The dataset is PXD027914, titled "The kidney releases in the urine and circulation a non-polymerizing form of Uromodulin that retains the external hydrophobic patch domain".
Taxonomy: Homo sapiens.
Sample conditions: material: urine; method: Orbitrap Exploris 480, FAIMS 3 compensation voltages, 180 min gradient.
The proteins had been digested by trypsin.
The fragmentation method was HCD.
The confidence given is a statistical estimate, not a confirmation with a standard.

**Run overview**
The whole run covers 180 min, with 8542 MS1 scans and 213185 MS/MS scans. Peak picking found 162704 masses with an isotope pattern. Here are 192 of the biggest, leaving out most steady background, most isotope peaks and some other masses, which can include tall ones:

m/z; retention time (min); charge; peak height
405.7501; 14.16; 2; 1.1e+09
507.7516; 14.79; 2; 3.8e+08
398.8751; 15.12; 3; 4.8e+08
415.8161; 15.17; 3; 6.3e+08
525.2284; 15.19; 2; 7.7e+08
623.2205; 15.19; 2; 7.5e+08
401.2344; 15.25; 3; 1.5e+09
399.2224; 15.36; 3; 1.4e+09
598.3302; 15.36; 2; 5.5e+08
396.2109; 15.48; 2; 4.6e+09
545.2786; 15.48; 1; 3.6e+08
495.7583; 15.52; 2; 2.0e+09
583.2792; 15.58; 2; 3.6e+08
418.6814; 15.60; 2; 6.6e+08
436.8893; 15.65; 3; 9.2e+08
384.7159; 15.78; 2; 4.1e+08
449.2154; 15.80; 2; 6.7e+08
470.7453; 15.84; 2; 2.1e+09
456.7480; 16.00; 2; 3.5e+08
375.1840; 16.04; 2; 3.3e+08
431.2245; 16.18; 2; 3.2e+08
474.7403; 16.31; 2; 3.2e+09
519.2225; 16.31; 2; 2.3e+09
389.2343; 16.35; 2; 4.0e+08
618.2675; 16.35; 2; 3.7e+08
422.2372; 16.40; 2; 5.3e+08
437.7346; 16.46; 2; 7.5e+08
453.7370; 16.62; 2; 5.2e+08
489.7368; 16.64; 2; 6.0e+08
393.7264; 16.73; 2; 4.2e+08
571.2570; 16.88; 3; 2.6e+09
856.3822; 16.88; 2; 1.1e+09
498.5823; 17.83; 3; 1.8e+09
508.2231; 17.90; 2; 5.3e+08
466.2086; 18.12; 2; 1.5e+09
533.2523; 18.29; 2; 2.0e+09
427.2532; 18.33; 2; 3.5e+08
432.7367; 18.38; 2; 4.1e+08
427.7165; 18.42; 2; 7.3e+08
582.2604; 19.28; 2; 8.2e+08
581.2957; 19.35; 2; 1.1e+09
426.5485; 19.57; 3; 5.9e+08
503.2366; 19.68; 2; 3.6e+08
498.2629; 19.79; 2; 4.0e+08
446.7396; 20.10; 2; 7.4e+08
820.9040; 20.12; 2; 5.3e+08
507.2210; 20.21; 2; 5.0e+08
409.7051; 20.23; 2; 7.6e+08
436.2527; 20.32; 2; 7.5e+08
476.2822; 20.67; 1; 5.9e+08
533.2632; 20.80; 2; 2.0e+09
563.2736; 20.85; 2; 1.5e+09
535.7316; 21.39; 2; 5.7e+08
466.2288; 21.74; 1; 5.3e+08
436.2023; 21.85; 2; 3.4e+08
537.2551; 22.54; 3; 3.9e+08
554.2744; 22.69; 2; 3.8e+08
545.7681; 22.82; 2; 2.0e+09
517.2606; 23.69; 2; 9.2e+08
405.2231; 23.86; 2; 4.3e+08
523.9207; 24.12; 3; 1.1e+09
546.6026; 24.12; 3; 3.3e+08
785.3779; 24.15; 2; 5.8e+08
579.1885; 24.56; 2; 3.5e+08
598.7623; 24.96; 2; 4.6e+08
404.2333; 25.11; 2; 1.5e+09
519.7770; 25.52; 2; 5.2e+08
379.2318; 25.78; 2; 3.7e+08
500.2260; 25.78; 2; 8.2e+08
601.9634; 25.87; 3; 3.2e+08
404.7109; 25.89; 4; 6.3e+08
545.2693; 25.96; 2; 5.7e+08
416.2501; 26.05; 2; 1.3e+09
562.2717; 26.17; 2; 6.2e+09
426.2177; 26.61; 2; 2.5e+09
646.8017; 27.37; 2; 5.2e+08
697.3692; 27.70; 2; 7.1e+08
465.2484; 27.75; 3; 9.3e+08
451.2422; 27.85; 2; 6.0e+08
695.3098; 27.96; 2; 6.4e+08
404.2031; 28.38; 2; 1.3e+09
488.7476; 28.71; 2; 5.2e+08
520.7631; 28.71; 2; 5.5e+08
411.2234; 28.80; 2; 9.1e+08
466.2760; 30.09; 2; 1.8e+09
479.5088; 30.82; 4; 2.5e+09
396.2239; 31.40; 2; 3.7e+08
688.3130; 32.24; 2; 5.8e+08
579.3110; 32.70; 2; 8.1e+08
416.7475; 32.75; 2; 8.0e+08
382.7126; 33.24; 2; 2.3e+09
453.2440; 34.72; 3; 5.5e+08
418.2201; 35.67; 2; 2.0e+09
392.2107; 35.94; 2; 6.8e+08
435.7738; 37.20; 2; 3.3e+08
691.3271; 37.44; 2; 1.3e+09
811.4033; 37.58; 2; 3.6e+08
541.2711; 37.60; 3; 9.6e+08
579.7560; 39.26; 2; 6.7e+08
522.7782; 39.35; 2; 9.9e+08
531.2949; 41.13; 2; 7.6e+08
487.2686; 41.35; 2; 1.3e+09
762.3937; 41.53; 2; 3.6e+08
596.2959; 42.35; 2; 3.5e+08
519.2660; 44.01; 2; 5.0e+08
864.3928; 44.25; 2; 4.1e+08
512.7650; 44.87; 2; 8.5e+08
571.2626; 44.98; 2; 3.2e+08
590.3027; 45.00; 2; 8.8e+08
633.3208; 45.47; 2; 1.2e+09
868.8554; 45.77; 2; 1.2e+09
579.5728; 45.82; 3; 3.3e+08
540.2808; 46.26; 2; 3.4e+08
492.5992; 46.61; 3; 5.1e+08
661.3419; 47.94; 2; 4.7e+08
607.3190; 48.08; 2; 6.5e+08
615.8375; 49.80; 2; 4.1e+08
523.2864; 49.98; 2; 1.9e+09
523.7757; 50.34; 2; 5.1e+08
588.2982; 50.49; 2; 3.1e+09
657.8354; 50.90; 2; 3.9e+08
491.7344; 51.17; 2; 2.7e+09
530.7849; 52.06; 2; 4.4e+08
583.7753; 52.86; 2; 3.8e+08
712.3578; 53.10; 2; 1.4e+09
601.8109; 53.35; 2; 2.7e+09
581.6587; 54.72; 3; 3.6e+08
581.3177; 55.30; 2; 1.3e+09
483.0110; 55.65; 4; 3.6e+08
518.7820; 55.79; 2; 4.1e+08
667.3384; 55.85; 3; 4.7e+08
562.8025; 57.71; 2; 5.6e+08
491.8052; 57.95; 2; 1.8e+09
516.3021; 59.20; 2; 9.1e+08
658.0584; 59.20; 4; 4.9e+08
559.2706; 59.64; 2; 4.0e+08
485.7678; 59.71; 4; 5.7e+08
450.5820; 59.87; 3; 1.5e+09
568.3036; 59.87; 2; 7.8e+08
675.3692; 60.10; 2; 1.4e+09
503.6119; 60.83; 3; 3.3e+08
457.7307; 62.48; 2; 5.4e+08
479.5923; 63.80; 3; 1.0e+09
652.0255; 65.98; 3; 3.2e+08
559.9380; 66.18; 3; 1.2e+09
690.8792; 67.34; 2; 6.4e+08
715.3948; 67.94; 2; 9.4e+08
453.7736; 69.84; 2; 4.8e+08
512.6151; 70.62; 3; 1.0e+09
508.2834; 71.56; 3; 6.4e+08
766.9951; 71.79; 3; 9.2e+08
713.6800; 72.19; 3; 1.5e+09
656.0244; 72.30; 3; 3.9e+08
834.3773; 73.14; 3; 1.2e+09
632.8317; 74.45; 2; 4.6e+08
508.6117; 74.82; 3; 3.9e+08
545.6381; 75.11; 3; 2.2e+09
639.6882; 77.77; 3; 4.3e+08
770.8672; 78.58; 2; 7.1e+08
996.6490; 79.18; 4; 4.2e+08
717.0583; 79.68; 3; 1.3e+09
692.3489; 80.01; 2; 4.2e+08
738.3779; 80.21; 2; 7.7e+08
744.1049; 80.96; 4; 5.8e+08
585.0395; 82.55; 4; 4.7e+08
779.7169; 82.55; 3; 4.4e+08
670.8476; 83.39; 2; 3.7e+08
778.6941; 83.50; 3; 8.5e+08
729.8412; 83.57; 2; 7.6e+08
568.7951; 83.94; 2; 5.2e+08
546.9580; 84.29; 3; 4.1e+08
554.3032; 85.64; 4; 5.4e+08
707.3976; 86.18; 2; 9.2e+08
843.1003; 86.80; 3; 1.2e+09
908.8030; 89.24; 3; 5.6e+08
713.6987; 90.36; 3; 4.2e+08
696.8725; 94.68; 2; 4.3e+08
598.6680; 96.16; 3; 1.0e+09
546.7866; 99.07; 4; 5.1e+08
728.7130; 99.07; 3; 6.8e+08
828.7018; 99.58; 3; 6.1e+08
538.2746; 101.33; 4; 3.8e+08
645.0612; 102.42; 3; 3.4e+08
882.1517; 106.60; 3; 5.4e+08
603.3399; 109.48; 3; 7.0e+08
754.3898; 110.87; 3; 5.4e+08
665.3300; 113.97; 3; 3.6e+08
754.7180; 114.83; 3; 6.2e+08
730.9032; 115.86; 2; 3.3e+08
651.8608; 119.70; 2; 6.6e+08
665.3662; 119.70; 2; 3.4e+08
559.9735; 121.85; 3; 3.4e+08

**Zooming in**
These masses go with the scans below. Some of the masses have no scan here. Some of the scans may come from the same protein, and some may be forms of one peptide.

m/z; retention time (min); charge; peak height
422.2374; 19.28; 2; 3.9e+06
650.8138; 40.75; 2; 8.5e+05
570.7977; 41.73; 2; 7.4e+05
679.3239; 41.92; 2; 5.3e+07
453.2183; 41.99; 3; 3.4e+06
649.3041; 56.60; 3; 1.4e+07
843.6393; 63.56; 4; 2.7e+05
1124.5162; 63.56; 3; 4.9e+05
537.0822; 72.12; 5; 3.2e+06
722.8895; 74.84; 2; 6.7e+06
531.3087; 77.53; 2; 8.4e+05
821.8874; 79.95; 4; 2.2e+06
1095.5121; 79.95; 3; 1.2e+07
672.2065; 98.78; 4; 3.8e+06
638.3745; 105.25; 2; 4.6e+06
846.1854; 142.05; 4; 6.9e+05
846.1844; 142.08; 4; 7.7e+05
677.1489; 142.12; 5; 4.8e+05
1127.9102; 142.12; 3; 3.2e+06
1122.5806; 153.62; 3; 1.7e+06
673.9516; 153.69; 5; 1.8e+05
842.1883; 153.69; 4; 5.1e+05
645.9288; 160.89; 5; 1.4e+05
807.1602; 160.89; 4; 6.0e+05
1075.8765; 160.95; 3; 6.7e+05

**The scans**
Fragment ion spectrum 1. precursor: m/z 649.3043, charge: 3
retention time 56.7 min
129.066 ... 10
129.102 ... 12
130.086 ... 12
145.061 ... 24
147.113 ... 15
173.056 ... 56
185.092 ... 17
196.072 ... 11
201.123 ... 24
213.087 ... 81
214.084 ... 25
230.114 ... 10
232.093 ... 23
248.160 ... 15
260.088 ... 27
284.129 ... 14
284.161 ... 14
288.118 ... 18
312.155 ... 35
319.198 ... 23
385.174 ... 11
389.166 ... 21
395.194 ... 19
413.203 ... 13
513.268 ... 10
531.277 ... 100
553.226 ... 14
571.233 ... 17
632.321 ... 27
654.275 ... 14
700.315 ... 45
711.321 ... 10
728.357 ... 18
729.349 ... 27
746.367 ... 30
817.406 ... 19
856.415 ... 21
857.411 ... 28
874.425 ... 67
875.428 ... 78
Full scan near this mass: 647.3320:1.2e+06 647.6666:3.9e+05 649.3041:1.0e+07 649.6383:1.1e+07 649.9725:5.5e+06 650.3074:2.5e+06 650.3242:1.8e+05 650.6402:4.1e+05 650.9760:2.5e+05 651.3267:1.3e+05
Best hit: DGSPDVTTADIGANTPDATK [99%]
Source protein: N-acetylmuramoyl-L-alanine amidase (PGLYRP2, Q96PD5)
Annotation:
m/z 129.066: internal GA
m/z 129.102: y1-H2O
m/z 130.086: y1-NH3
m/z 145.061: a2
m/z 147.113: y1
m/z 173.056: b2
m/z 185.092: internal SP
m/z 201.123: internal VT
m/z 213.087: internal PD
m/z 232.093: a3
m/z 248.160: y2
m/z 260.088: b3
m/z 288.118: internal TAD
m/z 312.155: internal PDV
m/z 319.198: y3
m/z 385.174: internal TPDA
m/z 389.166: internal TTAD
m/z 413.203: internal PDVT
m/z 513.268: y5-H2O
m/z 531.277: y5
m/z 553.226: b6-H2O
m/z 571.233: b6
m/z 632.321: y6
m/z 654.275: b7-H2O
m/z 728.357: y7-H2O
m/z 746.367: y7
m/z 817.406: y8
m/z 856.415: y9-H2O
m/z 874.425: y9

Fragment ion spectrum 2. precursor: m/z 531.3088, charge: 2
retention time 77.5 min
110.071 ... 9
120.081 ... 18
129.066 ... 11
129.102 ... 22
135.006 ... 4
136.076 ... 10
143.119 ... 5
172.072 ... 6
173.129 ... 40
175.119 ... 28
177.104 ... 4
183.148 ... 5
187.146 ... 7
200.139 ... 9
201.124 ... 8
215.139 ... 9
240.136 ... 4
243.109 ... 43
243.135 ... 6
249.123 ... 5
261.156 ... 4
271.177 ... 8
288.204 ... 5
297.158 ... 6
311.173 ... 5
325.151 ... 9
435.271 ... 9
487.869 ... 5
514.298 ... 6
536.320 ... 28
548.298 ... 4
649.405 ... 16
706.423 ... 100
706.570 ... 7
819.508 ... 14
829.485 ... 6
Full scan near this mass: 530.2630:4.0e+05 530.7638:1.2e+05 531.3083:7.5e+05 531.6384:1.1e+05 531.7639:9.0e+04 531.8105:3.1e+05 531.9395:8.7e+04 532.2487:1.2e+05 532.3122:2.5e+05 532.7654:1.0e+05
Best hit: AGNLGLTFLR [99%]
Source protein: N-acetylmuramoyl-L-alanine amidase (PGLYRP2, Q96PD5)
Annotation:
m/z 120.081: F immonium
m/z 129.066: b2
m/z 172.072: internal GN
m/z 175.119: y1
m/z 187.146: internal LT-CO
m/z 215.139: internal LT
m/z 243.109: b3
m/z 249.123: internal TF
m/z 271.177: y2-NH3
m/z 288.204: y2
m/z 435.271: y3
m/z 536.320: y4
m/z 649.405: y5
m/z 706.423: y6
m/z 819.508: y7

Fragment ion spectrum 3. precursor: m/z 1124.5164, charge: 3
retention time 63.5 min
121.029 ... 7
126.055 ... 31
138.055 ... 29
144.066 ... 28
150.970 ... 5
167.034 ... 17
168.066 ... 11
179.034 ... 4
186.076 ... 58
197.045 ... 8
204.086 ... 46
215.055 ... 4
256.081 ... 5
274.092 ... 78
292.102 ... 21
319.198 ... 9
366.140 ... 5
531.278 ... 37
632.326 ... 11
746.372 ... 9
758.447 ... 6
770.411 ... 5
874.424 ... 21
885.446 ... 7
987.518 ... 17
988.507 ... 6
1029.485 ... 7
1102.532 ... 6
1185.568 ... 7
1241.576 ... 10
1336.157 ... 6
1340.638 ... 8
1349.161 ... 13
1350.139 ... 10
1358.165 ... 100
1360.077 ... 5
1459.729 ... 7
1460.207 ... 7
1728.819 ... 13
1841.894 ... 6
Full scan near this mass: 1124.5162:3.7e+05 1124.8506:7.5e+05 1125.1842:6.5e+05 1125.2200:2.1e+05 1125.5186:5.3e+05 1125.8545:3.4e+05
Best hit: ATSSPGLRDGSPDVTTADIGANTPDATK and O-linked sugar of composition HexNAc1Hex1NeuAc1 (+656.228 Da), position not fixed by the fragments [90%]
Source protein: N-acetylmuramoyl-L-alanine amidase (PGLYRP2, Q96PD5)
Annotation:
m/z 138.055: oxonium HexNAc fragment
m/z 144.066: oxonium HexNAc fragment
m/z 168.066: oxonium HexNAc-2H2O
m/z 186.076: oxonium HexNAc-H2O
m/z 204.086: oxonium HexNAc
m/z 274.092: oxonium NeuAc-H2O
m/z 292.102: oxonium NeuAc
m/z 319.198: y3
m/z 366.140: oxonium HexHexNAc
m/z 531.278: y5
m/z 632.326: y6
m/z 746.372: y7
m/z 770.411: b8
m/z 874.424: y9
m/z 885.446: b9
m/z 987.518: y10
m/z 1029.485: b11
m/z 1102.532: y11
m/z 1241.576: b13
m/z 1340.638: b14
m/z 1358.165: Y0++
m/z 1728.819: b18
m/z 1841.894: b19

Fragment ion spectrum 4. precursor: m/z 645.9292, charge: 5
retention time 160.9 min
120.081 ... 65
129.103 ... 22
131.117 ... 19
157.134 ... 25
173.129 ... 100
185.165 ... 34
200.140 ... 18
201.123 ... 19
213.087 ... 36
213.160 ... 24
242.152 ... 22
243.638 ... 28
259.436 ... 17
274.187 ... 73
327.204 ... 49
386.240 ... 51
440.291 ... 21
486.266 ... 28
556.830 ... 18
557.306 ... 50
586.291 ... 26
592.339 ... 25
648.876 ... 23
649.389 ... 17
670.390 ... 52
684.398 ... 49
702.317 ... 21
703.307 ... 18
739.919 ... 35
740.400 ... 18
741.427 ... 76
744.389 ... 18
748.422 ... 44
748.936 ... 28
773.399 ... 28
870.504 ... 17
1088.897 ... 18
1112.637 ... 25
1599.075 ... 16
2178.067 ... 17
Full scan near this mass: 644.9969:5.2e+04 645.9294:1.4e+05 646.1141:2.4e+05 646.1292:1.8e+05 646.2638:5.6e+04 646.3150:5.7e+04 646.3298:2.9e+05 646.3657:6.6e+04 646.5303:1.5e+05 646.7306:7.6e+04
Best hit: VINLPLDSM[Oxidation]AAPWETGDTFPDVVAIAPDVR [90%]
Source protein: N-acetylmuramoyl-L-alanine amidase (PGLYRP2, Q96PD5)
Annotation:
m/z 120.081: F immonium
m/z 185.165: a2
m/z 213.087: internal PD
m/z 213.160: b2
m/z 243.638: y4++
m/z 274.187: y2
m/z 327.204: b3
m/z 440.291: b4
m/z 486.266: y4
m/z 557.306: y5
m/z 670.390: y6
m/z 741.427: y7
m/z 748.422: b7-NH3

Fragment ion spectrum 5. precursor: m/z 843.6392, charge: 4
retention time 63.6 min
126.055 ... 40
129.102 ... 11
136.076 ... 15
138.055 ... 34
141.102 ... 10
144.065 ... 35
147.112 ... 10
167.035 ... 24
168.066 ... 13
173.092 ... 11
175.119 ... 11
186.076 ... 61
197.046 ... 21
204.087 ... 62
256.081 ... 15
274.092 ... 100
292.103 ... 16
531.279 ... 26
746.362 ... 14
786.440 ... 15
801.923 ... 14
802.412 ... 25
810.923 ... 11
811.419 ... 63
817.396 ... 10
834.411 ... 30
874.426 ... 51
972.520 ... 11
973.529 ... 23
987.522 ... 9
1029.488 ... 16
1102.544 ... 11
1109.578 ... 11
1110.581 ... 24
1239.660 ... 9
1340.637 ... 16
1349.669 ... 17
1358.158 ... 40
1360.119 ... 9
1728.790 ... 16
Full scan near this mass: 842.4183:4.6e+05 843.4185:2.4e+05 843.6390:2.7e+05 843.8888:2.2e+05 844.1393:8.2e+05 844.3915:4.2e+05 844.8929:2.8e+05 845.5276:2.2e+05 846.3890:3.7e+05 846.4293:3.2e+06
Best hit: no confident match

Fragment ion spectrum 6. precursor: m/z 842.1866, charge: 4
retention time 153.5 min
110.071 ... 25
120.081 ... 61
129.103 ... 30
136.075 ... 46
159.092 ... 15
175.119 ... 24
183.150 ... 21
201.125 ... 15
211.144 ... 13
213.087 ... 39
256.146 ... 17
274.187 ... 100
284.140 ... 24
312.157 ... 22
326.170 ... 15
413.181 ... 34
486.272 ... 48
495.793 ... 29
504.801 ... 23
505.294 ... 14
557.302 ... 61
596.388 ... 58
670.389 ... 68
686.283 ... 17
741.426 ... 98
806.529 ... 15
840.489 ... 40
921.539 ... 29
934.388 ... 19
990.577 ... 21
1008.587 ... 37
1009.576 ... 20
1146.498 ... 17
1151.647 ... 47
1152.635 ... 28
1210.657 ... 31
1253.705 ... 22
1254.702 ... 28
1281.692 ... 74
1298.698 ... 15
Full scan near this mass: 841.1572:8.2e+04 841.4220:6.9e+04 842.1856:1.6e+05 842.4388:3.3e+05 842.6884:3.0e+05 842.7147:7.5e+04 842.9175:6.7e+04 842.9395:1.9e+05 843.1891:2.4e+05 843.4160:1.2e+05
Compared with scan 4, this peptide measures about 140.11 Da heavier. The peaks in common include scan 4's y2, y4, y5, y6 and y7.
Best hit: RVINLPLDSMAAPWETGDTFPDVVAIAPDVR [99%]
Source protein: N-acetylmuramoyl-L-alanine amidase (PGLYRP2, Q96PD5)
Annotation:
m/z 120.081: b2-NH3++
m/z 159.092: W immonium
m/z 175.119: y1
m/z 183.150: internal LP-CO
m/z 211.144: internal LP
m/z 213.087: internal PD
m/z 256.146: internal PW-CO
m/z 274.187: y2
m/z 284.140: internal PW
m/z 312.157: internal PDV
m/z 326.170: internal PLD
m/z 413.181: internal PWE
m/z 486.272: y4
m/z 495.793: b9-H2O++
m/z 504.801: b9++
m/z 557.302: y5
m/z 596.388: b5
m/z 670.389: y6
m/z 686.283: internal PWETGD
m/z 741.426: y7
m/z 806.529: b7
m/z 840.489: y8
m/z 921.539: b8
m/z 990.577: b9-H2O
m/z 1008.587: b9
m/z 1151.647: y11
m/z 1210.657: b11
m/z 1253.705: a12
m/z 1254.702: a12 isotope
m/z 1281.692: b12
m/z 1298.698: y12

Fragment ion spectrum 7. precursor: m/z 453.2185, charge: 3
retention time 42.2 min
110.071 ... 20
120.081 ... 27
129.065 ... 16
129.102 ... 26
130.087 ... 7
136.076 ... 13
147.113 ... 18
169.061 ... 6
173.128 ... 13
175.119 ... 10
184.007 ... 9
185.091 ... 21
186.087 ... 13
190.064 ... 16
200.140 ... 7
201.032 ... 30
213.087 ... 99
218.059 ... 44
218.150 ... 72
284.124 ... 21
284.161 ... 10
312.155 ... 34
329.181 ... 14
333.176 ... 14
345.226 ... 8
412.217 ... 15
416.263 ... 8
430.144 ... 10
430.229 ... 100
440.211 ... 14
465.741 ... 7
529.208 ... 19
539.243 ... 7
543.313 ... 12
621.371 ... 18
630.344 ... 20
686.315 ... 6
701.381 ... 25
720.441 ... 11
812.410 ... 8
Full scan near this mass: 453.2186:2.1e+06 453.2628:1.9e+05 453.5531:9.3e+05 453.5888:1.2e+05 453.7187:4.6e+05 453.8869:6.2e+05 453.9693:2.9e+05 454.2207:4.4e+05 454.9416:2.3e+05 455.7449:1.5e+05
Best hit: GC[Carbamidomethyl]PDVQASLPDAK [99%]
Source protein: N-acetylmuramoyl-L-alanine amidase (PGLYRP2, Q96PD5)
Annotation:
m/z 129.102: y1-H2O
m/z 130.087: y1-NH3
m/z 147.113: y1
m/z 185.091: internal PD-CO
m/z 190.064: a2
m/z 200.140: y2-H2O
m/z 213.087: internal PD
m/z 218.059: b2
m/z 218.150: y2
m/z 284.124: internal PDA
m/z 312.155: internal PDV
m/z 333.176: y3
m/z 412.217: y4-H2O
m/z 430.229: y4
m/z 440.211: internal PDVQ
m/z 529.208: b5
m/z 543.313: y5
m/z 630.344: y6
m/z 701.381: y7
m/z 812.410: y8-NH3

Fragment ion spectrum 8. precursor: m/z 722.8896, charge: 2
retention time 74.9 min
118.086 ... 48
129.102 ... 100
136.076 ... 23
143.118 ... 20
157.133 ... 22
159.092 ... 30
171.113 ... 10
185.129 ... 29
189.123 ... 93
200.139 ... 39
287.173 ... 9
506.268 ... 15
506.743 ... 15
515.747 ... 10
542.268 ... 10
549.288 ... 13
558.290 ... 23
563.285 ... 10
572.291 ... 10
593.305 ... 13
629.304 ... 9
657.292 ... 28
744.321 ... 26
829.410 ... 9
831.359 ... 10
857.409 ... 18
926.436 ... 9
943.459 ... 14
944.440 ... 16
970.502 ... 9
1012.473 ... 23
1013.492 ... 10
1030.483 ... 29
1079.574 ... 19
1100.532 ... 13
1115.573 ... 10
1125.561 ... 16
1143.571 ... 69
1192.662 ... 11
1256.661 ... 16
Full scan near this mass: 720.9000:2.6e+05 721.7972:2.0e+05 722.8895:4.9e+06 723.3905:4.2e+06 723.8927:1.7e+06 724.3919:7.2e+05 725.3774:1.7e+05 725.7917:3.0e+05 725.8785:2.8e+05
Best hit: AKSPPTM[Oxidation]VDSLLAV [90%]
Source protein: N-acetylmuramoyl-L-alanine amidase (PGLYRP2, Q96PD5)
Annotation:
m/z 118.086: y1
m/z 157.133: internal LA-CO
m/z 171.113: y2-H2O
m/z 185.129: internal LA
m/z 189.123: y2
m/z 200.139: b2
m/z 287.173: b3
m/z 506.743: b10-H2O++
m/z 515.747: b10++
m/z 542.268: internal PPTM[Oxidation]V
m/z 563.285: b11-H2O++
m/z 572.291: b11++
m/z 657.292: internal PPTM[Oxidation]VD
m/z 926.436: b9-NH3
m/z 943.459: b9
m/z 1012.473: b10-H2O
m/z 1030.483: b10
m/z 1079.574: b11-CH4SO
m/z 1115.573: a11
m/z 1125.561: b11-H2O
m/z 1143.571: b11
m/z 1192.662: b12-CH4SO
m/z 1256.661: b12

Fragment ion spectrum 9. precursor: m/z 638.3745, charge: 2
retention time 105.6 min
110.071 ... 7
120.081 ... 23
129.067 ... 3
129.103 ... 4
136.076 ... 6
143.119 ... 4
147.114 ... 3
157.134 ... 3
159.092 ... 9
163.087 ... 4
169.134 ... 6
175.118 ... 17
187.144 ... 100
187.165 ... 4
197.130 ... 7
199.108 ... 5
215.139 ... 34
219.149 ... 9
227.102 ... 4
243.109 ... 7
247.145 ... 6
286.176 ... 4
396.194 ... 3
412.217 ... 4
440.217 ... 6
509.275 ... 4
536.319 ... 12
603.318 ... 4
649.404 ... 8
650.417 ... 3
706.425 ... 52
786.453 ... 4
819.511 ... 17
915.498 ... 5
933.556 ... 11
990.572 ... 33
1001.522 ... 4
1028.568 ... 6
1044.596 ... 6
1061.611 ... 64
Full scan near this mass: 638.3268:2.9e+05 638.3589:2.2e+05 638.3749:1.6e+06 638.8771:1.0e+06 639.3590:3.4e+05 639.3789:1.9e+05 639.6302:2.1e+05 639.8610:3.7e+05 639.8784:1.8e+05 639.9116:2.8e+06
Relative to scan 2, the neutral mass is about 214.13 Da heavier. Shared peaks include scan 2's y1, y4, y5, y6 and y7.
Best hit: TLAGNLGLTFLR [99%]
Source protein: N-acetylmuramoyl-L-alanine amidase (PGLYRP2, Q96PD5)
Annotation:
m/z 120.081: F immonium
m/z 129.067: internal AG
m/z 175.118: y1
m/z 187.144: a2
m/z 197.130: b2-H2O
m/z 215.139: b2
m/z 243.109: internal AGN
m/z 286.176: b3
m/z 440.217: b5-NH3
m/z 536.319: y4
m/z 649.404: y5
m/z 706.425: y6
m/z 819.511: y7
m/z 933.556: y8
m/z 990.572: y9
m/z 1061.611: y10

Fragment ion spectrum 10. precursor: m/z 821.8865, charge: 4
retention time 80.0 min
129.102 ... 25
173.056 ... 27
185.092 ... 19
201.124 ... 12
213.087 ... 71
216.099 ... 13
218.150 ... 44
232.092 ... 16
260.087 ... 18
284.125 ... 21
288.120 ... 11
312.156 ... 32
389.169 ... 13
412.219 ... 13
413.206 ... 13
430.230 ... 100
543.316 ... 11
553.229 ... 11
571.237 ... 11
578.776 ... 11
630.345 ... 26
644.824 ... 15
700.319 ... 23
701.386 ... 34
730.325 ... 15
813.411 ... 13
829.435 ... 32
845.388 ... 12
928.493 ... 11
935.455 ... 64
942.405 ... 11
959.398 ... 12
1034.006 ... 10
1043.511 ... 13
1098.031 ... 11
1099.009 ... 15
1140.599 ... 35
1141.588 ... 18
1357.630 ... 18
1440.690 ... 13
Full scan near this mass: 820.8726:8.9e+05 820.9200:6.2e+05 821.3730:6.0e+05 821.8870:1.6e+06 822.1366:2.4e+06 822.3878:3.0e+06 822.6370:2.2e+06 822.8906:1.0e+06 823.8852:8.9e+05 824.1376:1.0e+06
Compared with scan 1, this peptide measures about 1338.63 Da heavier. The peaks in common include scan 1's b2, b3 and b6.
Best hit: DGSPDVTTADIGANTPDATKGC[Carbamidomethyl]PDVQASLPDAK [90%]
Source protein: N-acetylmuramoyl-L-alanine amidase (PGLYRP2, Q96PD5)
Annotation:
m/z 129.102: y1-H2O
m/z 173.056: b2
m/z 185.092: internal SP
m/z 201.124: y2-NH3
m/z 213.087: internal PD
m/z 216.099: internal NT
m/z 218.150: y2
m/z 232.092: a3
m/z 260.087: b3
m/z 284.125: internal PDA
m/z 288.120: internal TAD
m/z 312.156: internal PDV
m/z 389.169: internal TTAD
m/z 412.219: y4-H2O
m/z 413.206: y4-NH3
m/z 430.230: y4
m/z 543.316: y5
m/z 553.229: b6-H2O
m/z 571.237: b6
m/z 630.345: y6
m/z 701.386: y7
m/z 829.435: y8
m/z 928.493: y9
m/z 935.455: y18++
m/z 959.398: b10
m/z 1034.006: y20-H2O++
m/z 1098.031: y22-H2O++
m/z 1140.599: y11
m/z 1357.630: y13

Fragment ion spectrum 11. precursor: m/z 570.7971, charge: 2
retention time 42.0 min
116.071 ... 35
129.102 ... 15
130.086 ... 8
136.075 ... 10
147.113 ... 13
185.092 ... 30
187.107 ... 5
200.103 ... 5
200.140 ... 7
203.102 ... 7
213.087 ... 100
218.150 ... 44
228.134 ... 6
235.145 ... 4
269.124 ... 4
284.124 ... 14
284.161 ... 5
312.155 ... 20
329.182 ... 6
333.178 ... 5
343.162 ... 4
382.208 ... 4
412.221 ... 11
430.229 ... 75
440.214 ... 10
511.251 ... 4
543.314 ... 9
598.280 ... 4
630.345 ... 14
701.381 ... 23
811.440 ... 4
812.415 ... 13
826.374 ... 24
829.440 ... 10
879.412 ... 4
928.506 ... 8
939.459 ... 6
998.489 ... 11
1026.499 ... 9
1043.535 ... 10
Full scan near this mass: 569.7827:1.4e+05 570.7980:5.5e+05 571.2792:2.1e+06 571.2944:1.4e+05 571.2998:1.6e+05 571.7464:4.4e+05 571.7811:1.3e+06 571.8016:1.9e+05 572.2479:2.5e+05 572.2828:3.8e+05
Against scan 7, this peptide measures about 217.05 Da lighter. Shared peaks include that scan's y1, y2, y3, y4, y5, y6 and y7. Moved by the same mass: that scan's b5 to 312.155 (b3 here).
Best hit: PDVQASLPDAK [99%]
Source protein: N-acetylmuramoyl-L-alanine amidase (PGLYRP2, Q96PD5)
Annotation:
m/z 129.102: y1-H2O
m/z 130.086: y1-NH3
m/z 147.113: y1
m/z 185.092: a2
m/z 200.103: internal QA
m/z 200.140: y2-H2O
m/z 213.087: b2
m/z 218.150: y2
m/z 228.134: internal VQ
m/z 284.124: internal PDA
m/z 284.161: a3
m/z 312.155: b3
m/z 333.178: y3
m/z 343.162: internal DVQ
m/z 412.221: y4-H2O
m/z 430.229: y4
m/z 440.214: b4
m/z 511.251: b5
m/z 543.314: y5
m/z 598.280: b6
m/z 630.345: y6
m/z 701.381: y7
m/z 812.415: y8-NH3
m/z 829.440: y8
m/z 928.506: y9
m/z 1043.535: y10

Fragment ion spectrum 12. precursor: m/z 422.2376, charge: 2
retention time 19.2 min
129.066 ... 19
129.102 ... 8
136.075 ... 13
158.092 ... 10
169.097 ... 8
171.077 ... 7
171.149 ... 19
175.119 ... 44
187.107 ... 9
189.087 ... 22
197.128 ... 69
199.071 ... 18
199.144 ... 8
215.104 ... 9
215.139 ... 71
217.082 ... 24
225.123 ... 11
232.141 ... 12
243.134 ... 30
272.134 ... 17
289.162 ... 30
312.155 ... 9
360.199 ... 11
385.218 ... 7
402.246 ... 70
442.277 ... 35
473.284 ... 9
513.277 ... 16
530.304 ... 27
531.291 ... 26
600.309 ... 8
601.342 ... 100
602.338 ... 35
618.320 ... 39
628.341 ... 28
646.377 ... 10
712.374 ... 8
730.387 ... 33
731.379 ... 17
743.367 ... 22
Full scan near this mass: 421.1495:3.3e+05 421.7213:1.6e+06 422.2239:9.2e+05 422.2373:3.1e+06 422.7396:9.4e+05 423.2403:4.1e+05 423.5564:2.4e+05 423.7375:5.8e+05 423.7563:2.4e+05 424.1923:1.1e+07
Best hit: LEAGLQGR [99%]
Source protein: N-acetylmuramoyl-L-alanine amidase (PGLYRP2, Q96PD5)
Annotation:
m/z 158.092: y1-NH3
m/z 175.119: y1
m/z 215.139: a2
m/z 225.123: b2-H2O
m/z 232.141: y2
m/z 243.134: b2
m/z 360.199: y3
m/z 473.284: y4
m/z 513.277: y5-NH3
m/z 530.304: y5
m/z 601.342: y6
m/z 712.374: y7-H2O
m/z 730.387: y7

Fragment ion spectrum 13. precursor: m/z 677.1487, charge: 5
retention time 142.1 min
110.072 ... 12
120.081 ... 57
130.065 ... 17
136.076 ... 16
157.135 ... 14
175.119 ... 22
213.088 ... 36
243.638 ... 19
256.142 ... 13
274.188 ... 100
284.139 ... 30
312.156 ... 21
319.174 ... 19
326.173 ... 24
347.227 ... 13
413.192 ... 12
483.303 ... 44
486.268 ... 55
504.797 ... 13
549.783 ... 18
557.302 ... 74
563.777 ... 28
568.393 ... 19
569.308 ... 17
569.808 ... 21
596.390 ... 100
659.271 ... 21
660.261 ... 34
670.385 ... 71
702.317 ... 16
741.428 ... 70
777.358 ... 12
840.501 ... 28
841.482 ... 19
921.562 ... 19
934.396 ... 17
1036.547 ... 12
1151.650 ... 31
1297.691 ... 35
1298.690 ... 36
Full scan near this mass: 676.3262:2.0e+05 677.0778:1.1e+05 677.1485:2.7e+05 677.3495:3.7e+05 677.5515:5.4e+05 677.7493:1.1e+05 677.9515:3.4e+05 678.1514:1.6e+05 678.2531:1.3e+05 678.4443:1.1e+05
Against scan 6, the neutral mass is about 15.99 Da heavier. The peaks in common include scan 6's y2, y4, y5, y6, y7, y8, y11 and y12. Moved by the same mass: scan 6's b12 to 1297.691.
Best hit: RVINLPLDSM[Oxidation]AAPWETGDTFPDVVAIAPDVR [99%]
Source protein: N-acetylmuramoyl-L-alanine amidase (PGLYRP2, Q96PD5)
Annotation:
m/z 120.081: b2-NH3++
m/z 175.119: y1
m/z 213.088: internal PD
m/z 243.638: y4++
m/z 274.188: y2
m/z 284.139: internal PW
m/z 312.156: internal PDV
m/z 326.173: internal PLD
m/z 347.227: b6++
m/z 483.303: b4
m/z 486.268: y4
m/z 504.797: b9++
m/z 557.302: y5
m/z 568.393: a5
m/z 569.308: b10-H2O++
m/z 569.808: b10-NH3++
m/z 596.390: b5
m/z 670.385: y6
m/z 741.428: y7
m/z 840.501: y8
m/z 921.562: b8
m/z 1151.650: y11
m/z 1297.691: b12
m/z 1298.690: y12

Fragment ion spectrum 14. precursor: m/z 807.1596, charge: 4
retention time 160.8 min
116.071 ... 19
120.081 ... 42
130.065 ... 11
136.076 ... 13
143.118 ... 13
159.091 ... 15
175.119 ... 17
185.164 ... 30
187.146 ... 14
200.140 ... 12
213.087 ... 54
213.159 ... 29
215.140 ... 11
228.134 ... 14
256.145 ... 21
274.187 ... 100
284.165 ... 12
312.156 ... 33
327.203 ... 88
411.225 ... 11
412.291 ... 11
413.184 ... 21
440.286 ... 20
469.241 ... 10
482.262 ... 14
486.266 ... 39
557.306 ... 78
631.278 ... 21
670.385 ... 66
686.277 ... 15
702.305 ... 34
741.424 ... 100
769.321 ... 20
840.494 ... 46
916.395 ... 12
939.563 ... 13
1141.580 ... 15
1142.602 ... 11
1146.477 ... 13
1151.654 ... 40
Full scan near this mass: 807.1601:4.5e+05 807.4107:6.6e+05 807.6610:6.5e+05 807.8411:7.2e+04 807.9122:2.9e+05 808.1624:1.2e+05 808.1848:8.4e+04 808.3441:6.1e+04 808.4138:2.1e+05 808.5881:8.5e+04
The same neutral mass as scan 4, at another charge and at about the same time. Shared peaks include that scan's b2, b3, b4, y2, y4, y5, y6 and y7.
Best hit: VINLPLDSM[Oxidation]AAPWETGDTFPDVVAIAPDVR [90%]
Source protein: N-acetylmuramoyl-L-alanine amidase (PGLYRP2, Q96PD5)
Annotation:
m/z 120.081: F immonium
m/z 159.091: W immonium
m/z 175.119: y1
m/z 185.164: a2
m/z 200.140: internal IN-CO
m/z 213.087: internal PD
m/z 213.159: b2
m/z 228.134: internal IN
m/z 274.187: y2
m/z 312.156: internal PDV
m/z 327.203: b3
m/z 411.225: internal PDVV
m/z 412.291: a4
m/z 413.184: internal PWE
m/z 440.286: b4
m/z 469.241: y4-NH3
m/z 482.262: internal PDVVA
m/z 486.266: y4
m/z 557.306: y5
m/z 631.278: internal PLDSM[Oxidation]A
m/z 670.385: y6
m/z 686.277: internal PWETGD
m/z 741.424: y7
m/z 840.494: y8
m/z 939.563: y9

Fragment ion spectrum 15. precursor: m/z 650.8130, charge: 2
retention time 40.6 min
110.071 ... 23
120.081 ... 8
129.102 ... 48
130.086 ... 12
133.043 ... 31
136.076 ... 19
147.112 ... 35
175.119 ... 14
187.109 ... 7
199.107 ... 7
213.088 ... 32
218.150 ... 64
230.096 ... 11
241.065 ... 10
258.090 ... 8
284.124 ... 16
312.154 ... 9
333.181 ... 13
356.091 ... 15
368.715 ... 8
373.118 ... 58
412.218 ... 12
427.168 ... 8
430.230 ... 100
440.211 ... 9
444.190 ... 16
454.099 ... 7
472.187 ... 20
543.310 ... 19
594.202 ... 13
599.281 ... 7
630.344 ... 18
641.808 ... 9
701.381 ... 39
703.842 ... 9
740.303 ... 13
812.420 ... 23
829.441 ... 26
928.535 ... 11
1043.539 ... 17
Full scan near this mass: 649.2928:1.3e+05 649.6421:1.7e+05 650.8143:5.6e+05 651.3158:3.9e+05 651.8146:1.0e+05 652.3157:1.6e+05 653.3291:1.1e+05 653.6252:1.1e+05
Against scan 7, the neutral mass is about 57.02 Da lighter. Recurring here: that scan's y1, y2, y3, y4, y5, y6 and y7. Moved by the same mass: that scan's b5 to 472.187 (b4 here).
Best hit: C[Carbamidomethyl]PDVQASLPDAK [99%]
Source protein: N-acetylmuramoyl-L-alanine amidase (PGLYRP2, Q96PD5)
Annotation:
m/z 129.102: y1-H2O
m/z 130.086: y1-NH3
m/z 133.043: a1
m/z 147.112: y1
m/z 213.088: internal PD
m/z 218.150: y2
m/z 230.096: a2
m/z 258.090: b2
m/z 284.124: internal PDA
m/z 312.154: internal PDV
m/z 333.181: y3
m/z 373.118: b3
m/z 412.218: y4-H2O
m/z 430.230: y4
m/z 440.211: internal PDVQ
m/z 444.190: a4
m/z 472.187: b4
m/z 543.310: y5
m/z 630.344: y6
m/z 641.808: parent-H2O++
m/z 701.381: y7
m/z 740.303: b7-H2O
m/z 812.420: y8-NH3
m/z 829.441: y8
m/z 1043.539: y10

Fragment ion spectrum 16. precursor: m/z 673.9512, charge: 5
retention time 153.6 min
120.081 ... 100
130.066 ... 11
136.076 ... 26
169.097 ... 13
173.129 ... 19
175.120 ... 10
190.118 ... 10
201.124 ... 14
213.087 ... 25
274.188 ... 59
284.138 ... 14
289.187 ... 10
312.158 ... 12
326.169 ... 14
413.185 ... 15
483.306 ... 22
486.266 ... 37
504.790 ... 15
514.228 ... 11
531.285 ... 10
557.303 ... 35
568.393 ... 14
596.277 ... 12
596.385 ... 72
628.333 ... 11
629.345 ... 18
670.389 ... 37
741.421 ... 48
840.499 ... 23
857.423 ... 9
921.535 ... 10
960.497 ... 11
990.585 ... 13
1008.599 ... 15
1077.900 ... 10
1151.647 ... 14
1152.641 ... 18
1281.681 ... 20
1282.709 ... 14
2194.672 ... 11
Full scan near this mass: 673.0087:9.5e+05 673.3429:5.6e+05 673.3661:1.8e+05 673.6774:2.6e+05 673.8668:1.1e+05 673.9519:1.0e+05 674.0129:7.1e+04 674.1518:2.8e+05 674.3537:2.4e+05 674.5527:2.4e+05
Same neutral mass as scan 6, in a different charge state and at about the same time. Shared peaks include scan 6's y1, y2, y4, y5, y6, y7, y8 and y11.
Best hit: RVINLPLDSMAAPWETGDTFPDVVAIAPDVR [90%]
Source protein: N-acetylmuramoyl-L-alanine amidase (PGLYRP2, Q96PD5)
Annotation:
m/z 120.081: b2-NH3++
m/z 169.097: internal AP
m/z 175.120: y1
m/z 213.087: internal PD
m/z 274.188: y2
m/z 284.138: internal PW
m/z 312.158: internal PDV
m/z 326.169: internal PLD
m/z 483.306: b4
m/z 486.266: y4
m/z 504.790: b9++
m/z 514.228: internal PWET
m/z 557.303: y5
m/z 568.393: a5
m/z 596.385: b5
m/z 670.389: y6
m/z 741.421: y7
m/z 840.499: y8
m/z 921.535: b8
m/z 990.585: b9-H2O
m/z 1008.599: b9
m/z 1151.647: y11
m/z 1152.641: y11 isotope
m/z 1281.681: b12

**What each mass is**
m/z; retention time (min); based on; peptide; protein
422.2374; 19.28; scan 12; LEAGLQGR; PGLYRP2
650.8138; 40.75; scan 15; C[Carbamidomethyl]PDVQASLPDAK; PGLYRP2
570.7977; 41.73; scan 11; PDVQASLPDAK; PGLYRP2
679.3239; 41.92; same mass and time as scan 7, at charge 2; GC[Carbamidomethyl]PDVQASLPDAK; PGLYRP2
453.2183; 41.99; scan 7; GC[Carbamidomethyl]PDVQASLPDAK; PGLYRP2
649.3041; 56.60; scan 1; DGSPDVTTADIGANTPDATK; PGLYRP2
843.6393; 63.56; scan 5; unknown; -
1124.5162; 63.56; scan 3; ATSSPGLRDGSPDVTTADIGANTPDATK with O-linked sugar of composition HexNAc1Hex1NeuAc1 (+656.228 Da) (unlocalised); PGLYRP2
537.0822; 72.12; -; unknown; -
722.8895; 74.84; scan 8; AKSPPTM[Oxidation]VDSLLAV; PGLYRP2
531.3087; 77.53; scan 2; AGNLGLTFLR; PGLYRP2
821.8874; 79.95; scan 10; DGSPDVTTADIGANTPDATKGC[Carbamidomethyl]PDVQASLPDAK; PGLYRP2
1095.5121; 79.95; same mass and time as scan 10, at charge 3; DGSPDVTTADIGANTPDATKGC[Carbamidomethyl]PDVQASLPDAK; PGLYRP2
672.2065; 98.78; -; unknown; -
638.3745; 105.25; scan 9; TLAGNLGLTFLR; PGLYRP2
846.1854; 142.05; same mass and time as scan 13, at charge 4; RVINLPLDSM[Oxidation]AAPWETGDTFPDVVAIAPDVR; PGLYRP2
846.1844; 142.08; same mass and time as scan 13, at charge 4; RVINLPLDSM[Oxidation]AAPWETGDTFPDVVAIAPDVR; PGLYRP2
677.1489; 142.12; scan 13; RVINLPLDSM[Oxidation]AAPWETGDTFPDVVAIAPDVR; PGLYRP2
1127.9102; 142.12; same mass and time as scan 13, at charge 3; RVINLPLDSM[Oxidation]AAPWETGDTFPDVVAIAPDVR; PGLYRP2
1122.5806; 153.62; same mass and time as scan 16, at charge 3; RVINLPLDSMAAPWETGDTFPDVVAIAPDVR; PGLYRP2
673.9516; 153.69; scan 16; RVINLPLDSMAAPWETGDTFPDVVAIAPDVR; PGLYRP2
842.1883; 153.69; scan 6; RVINLPLDSMAAPWETGDTFPDVVAIAPDVR; PGLYRP2
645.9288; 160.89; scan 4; VINLPLDSM[Oxidation]AAPWETGDTFPDVVAIAPDVR; PGLYRP2
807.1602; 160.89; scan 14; VINLPLDSM[Oxidation]AAPWETGDTFPDVVAIAPDVR; PGLYRP2
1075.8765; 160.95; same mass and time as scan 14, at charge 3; VINLPLDSM[Oxidation]AAPWETGDTFPDVVAIAPDVR; PGLYRP2

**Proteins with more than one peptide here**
- Scans 1, 2, 3, 4, 6, 7, 8, 9, 10, 11, 12, 13, 14, 15 and 16: 12 peptides of N-acetylmuramoyl-L-alanine amidase (PGLYRP2, Q96PD5). These scans cover residues 128-233 of its 576 residues.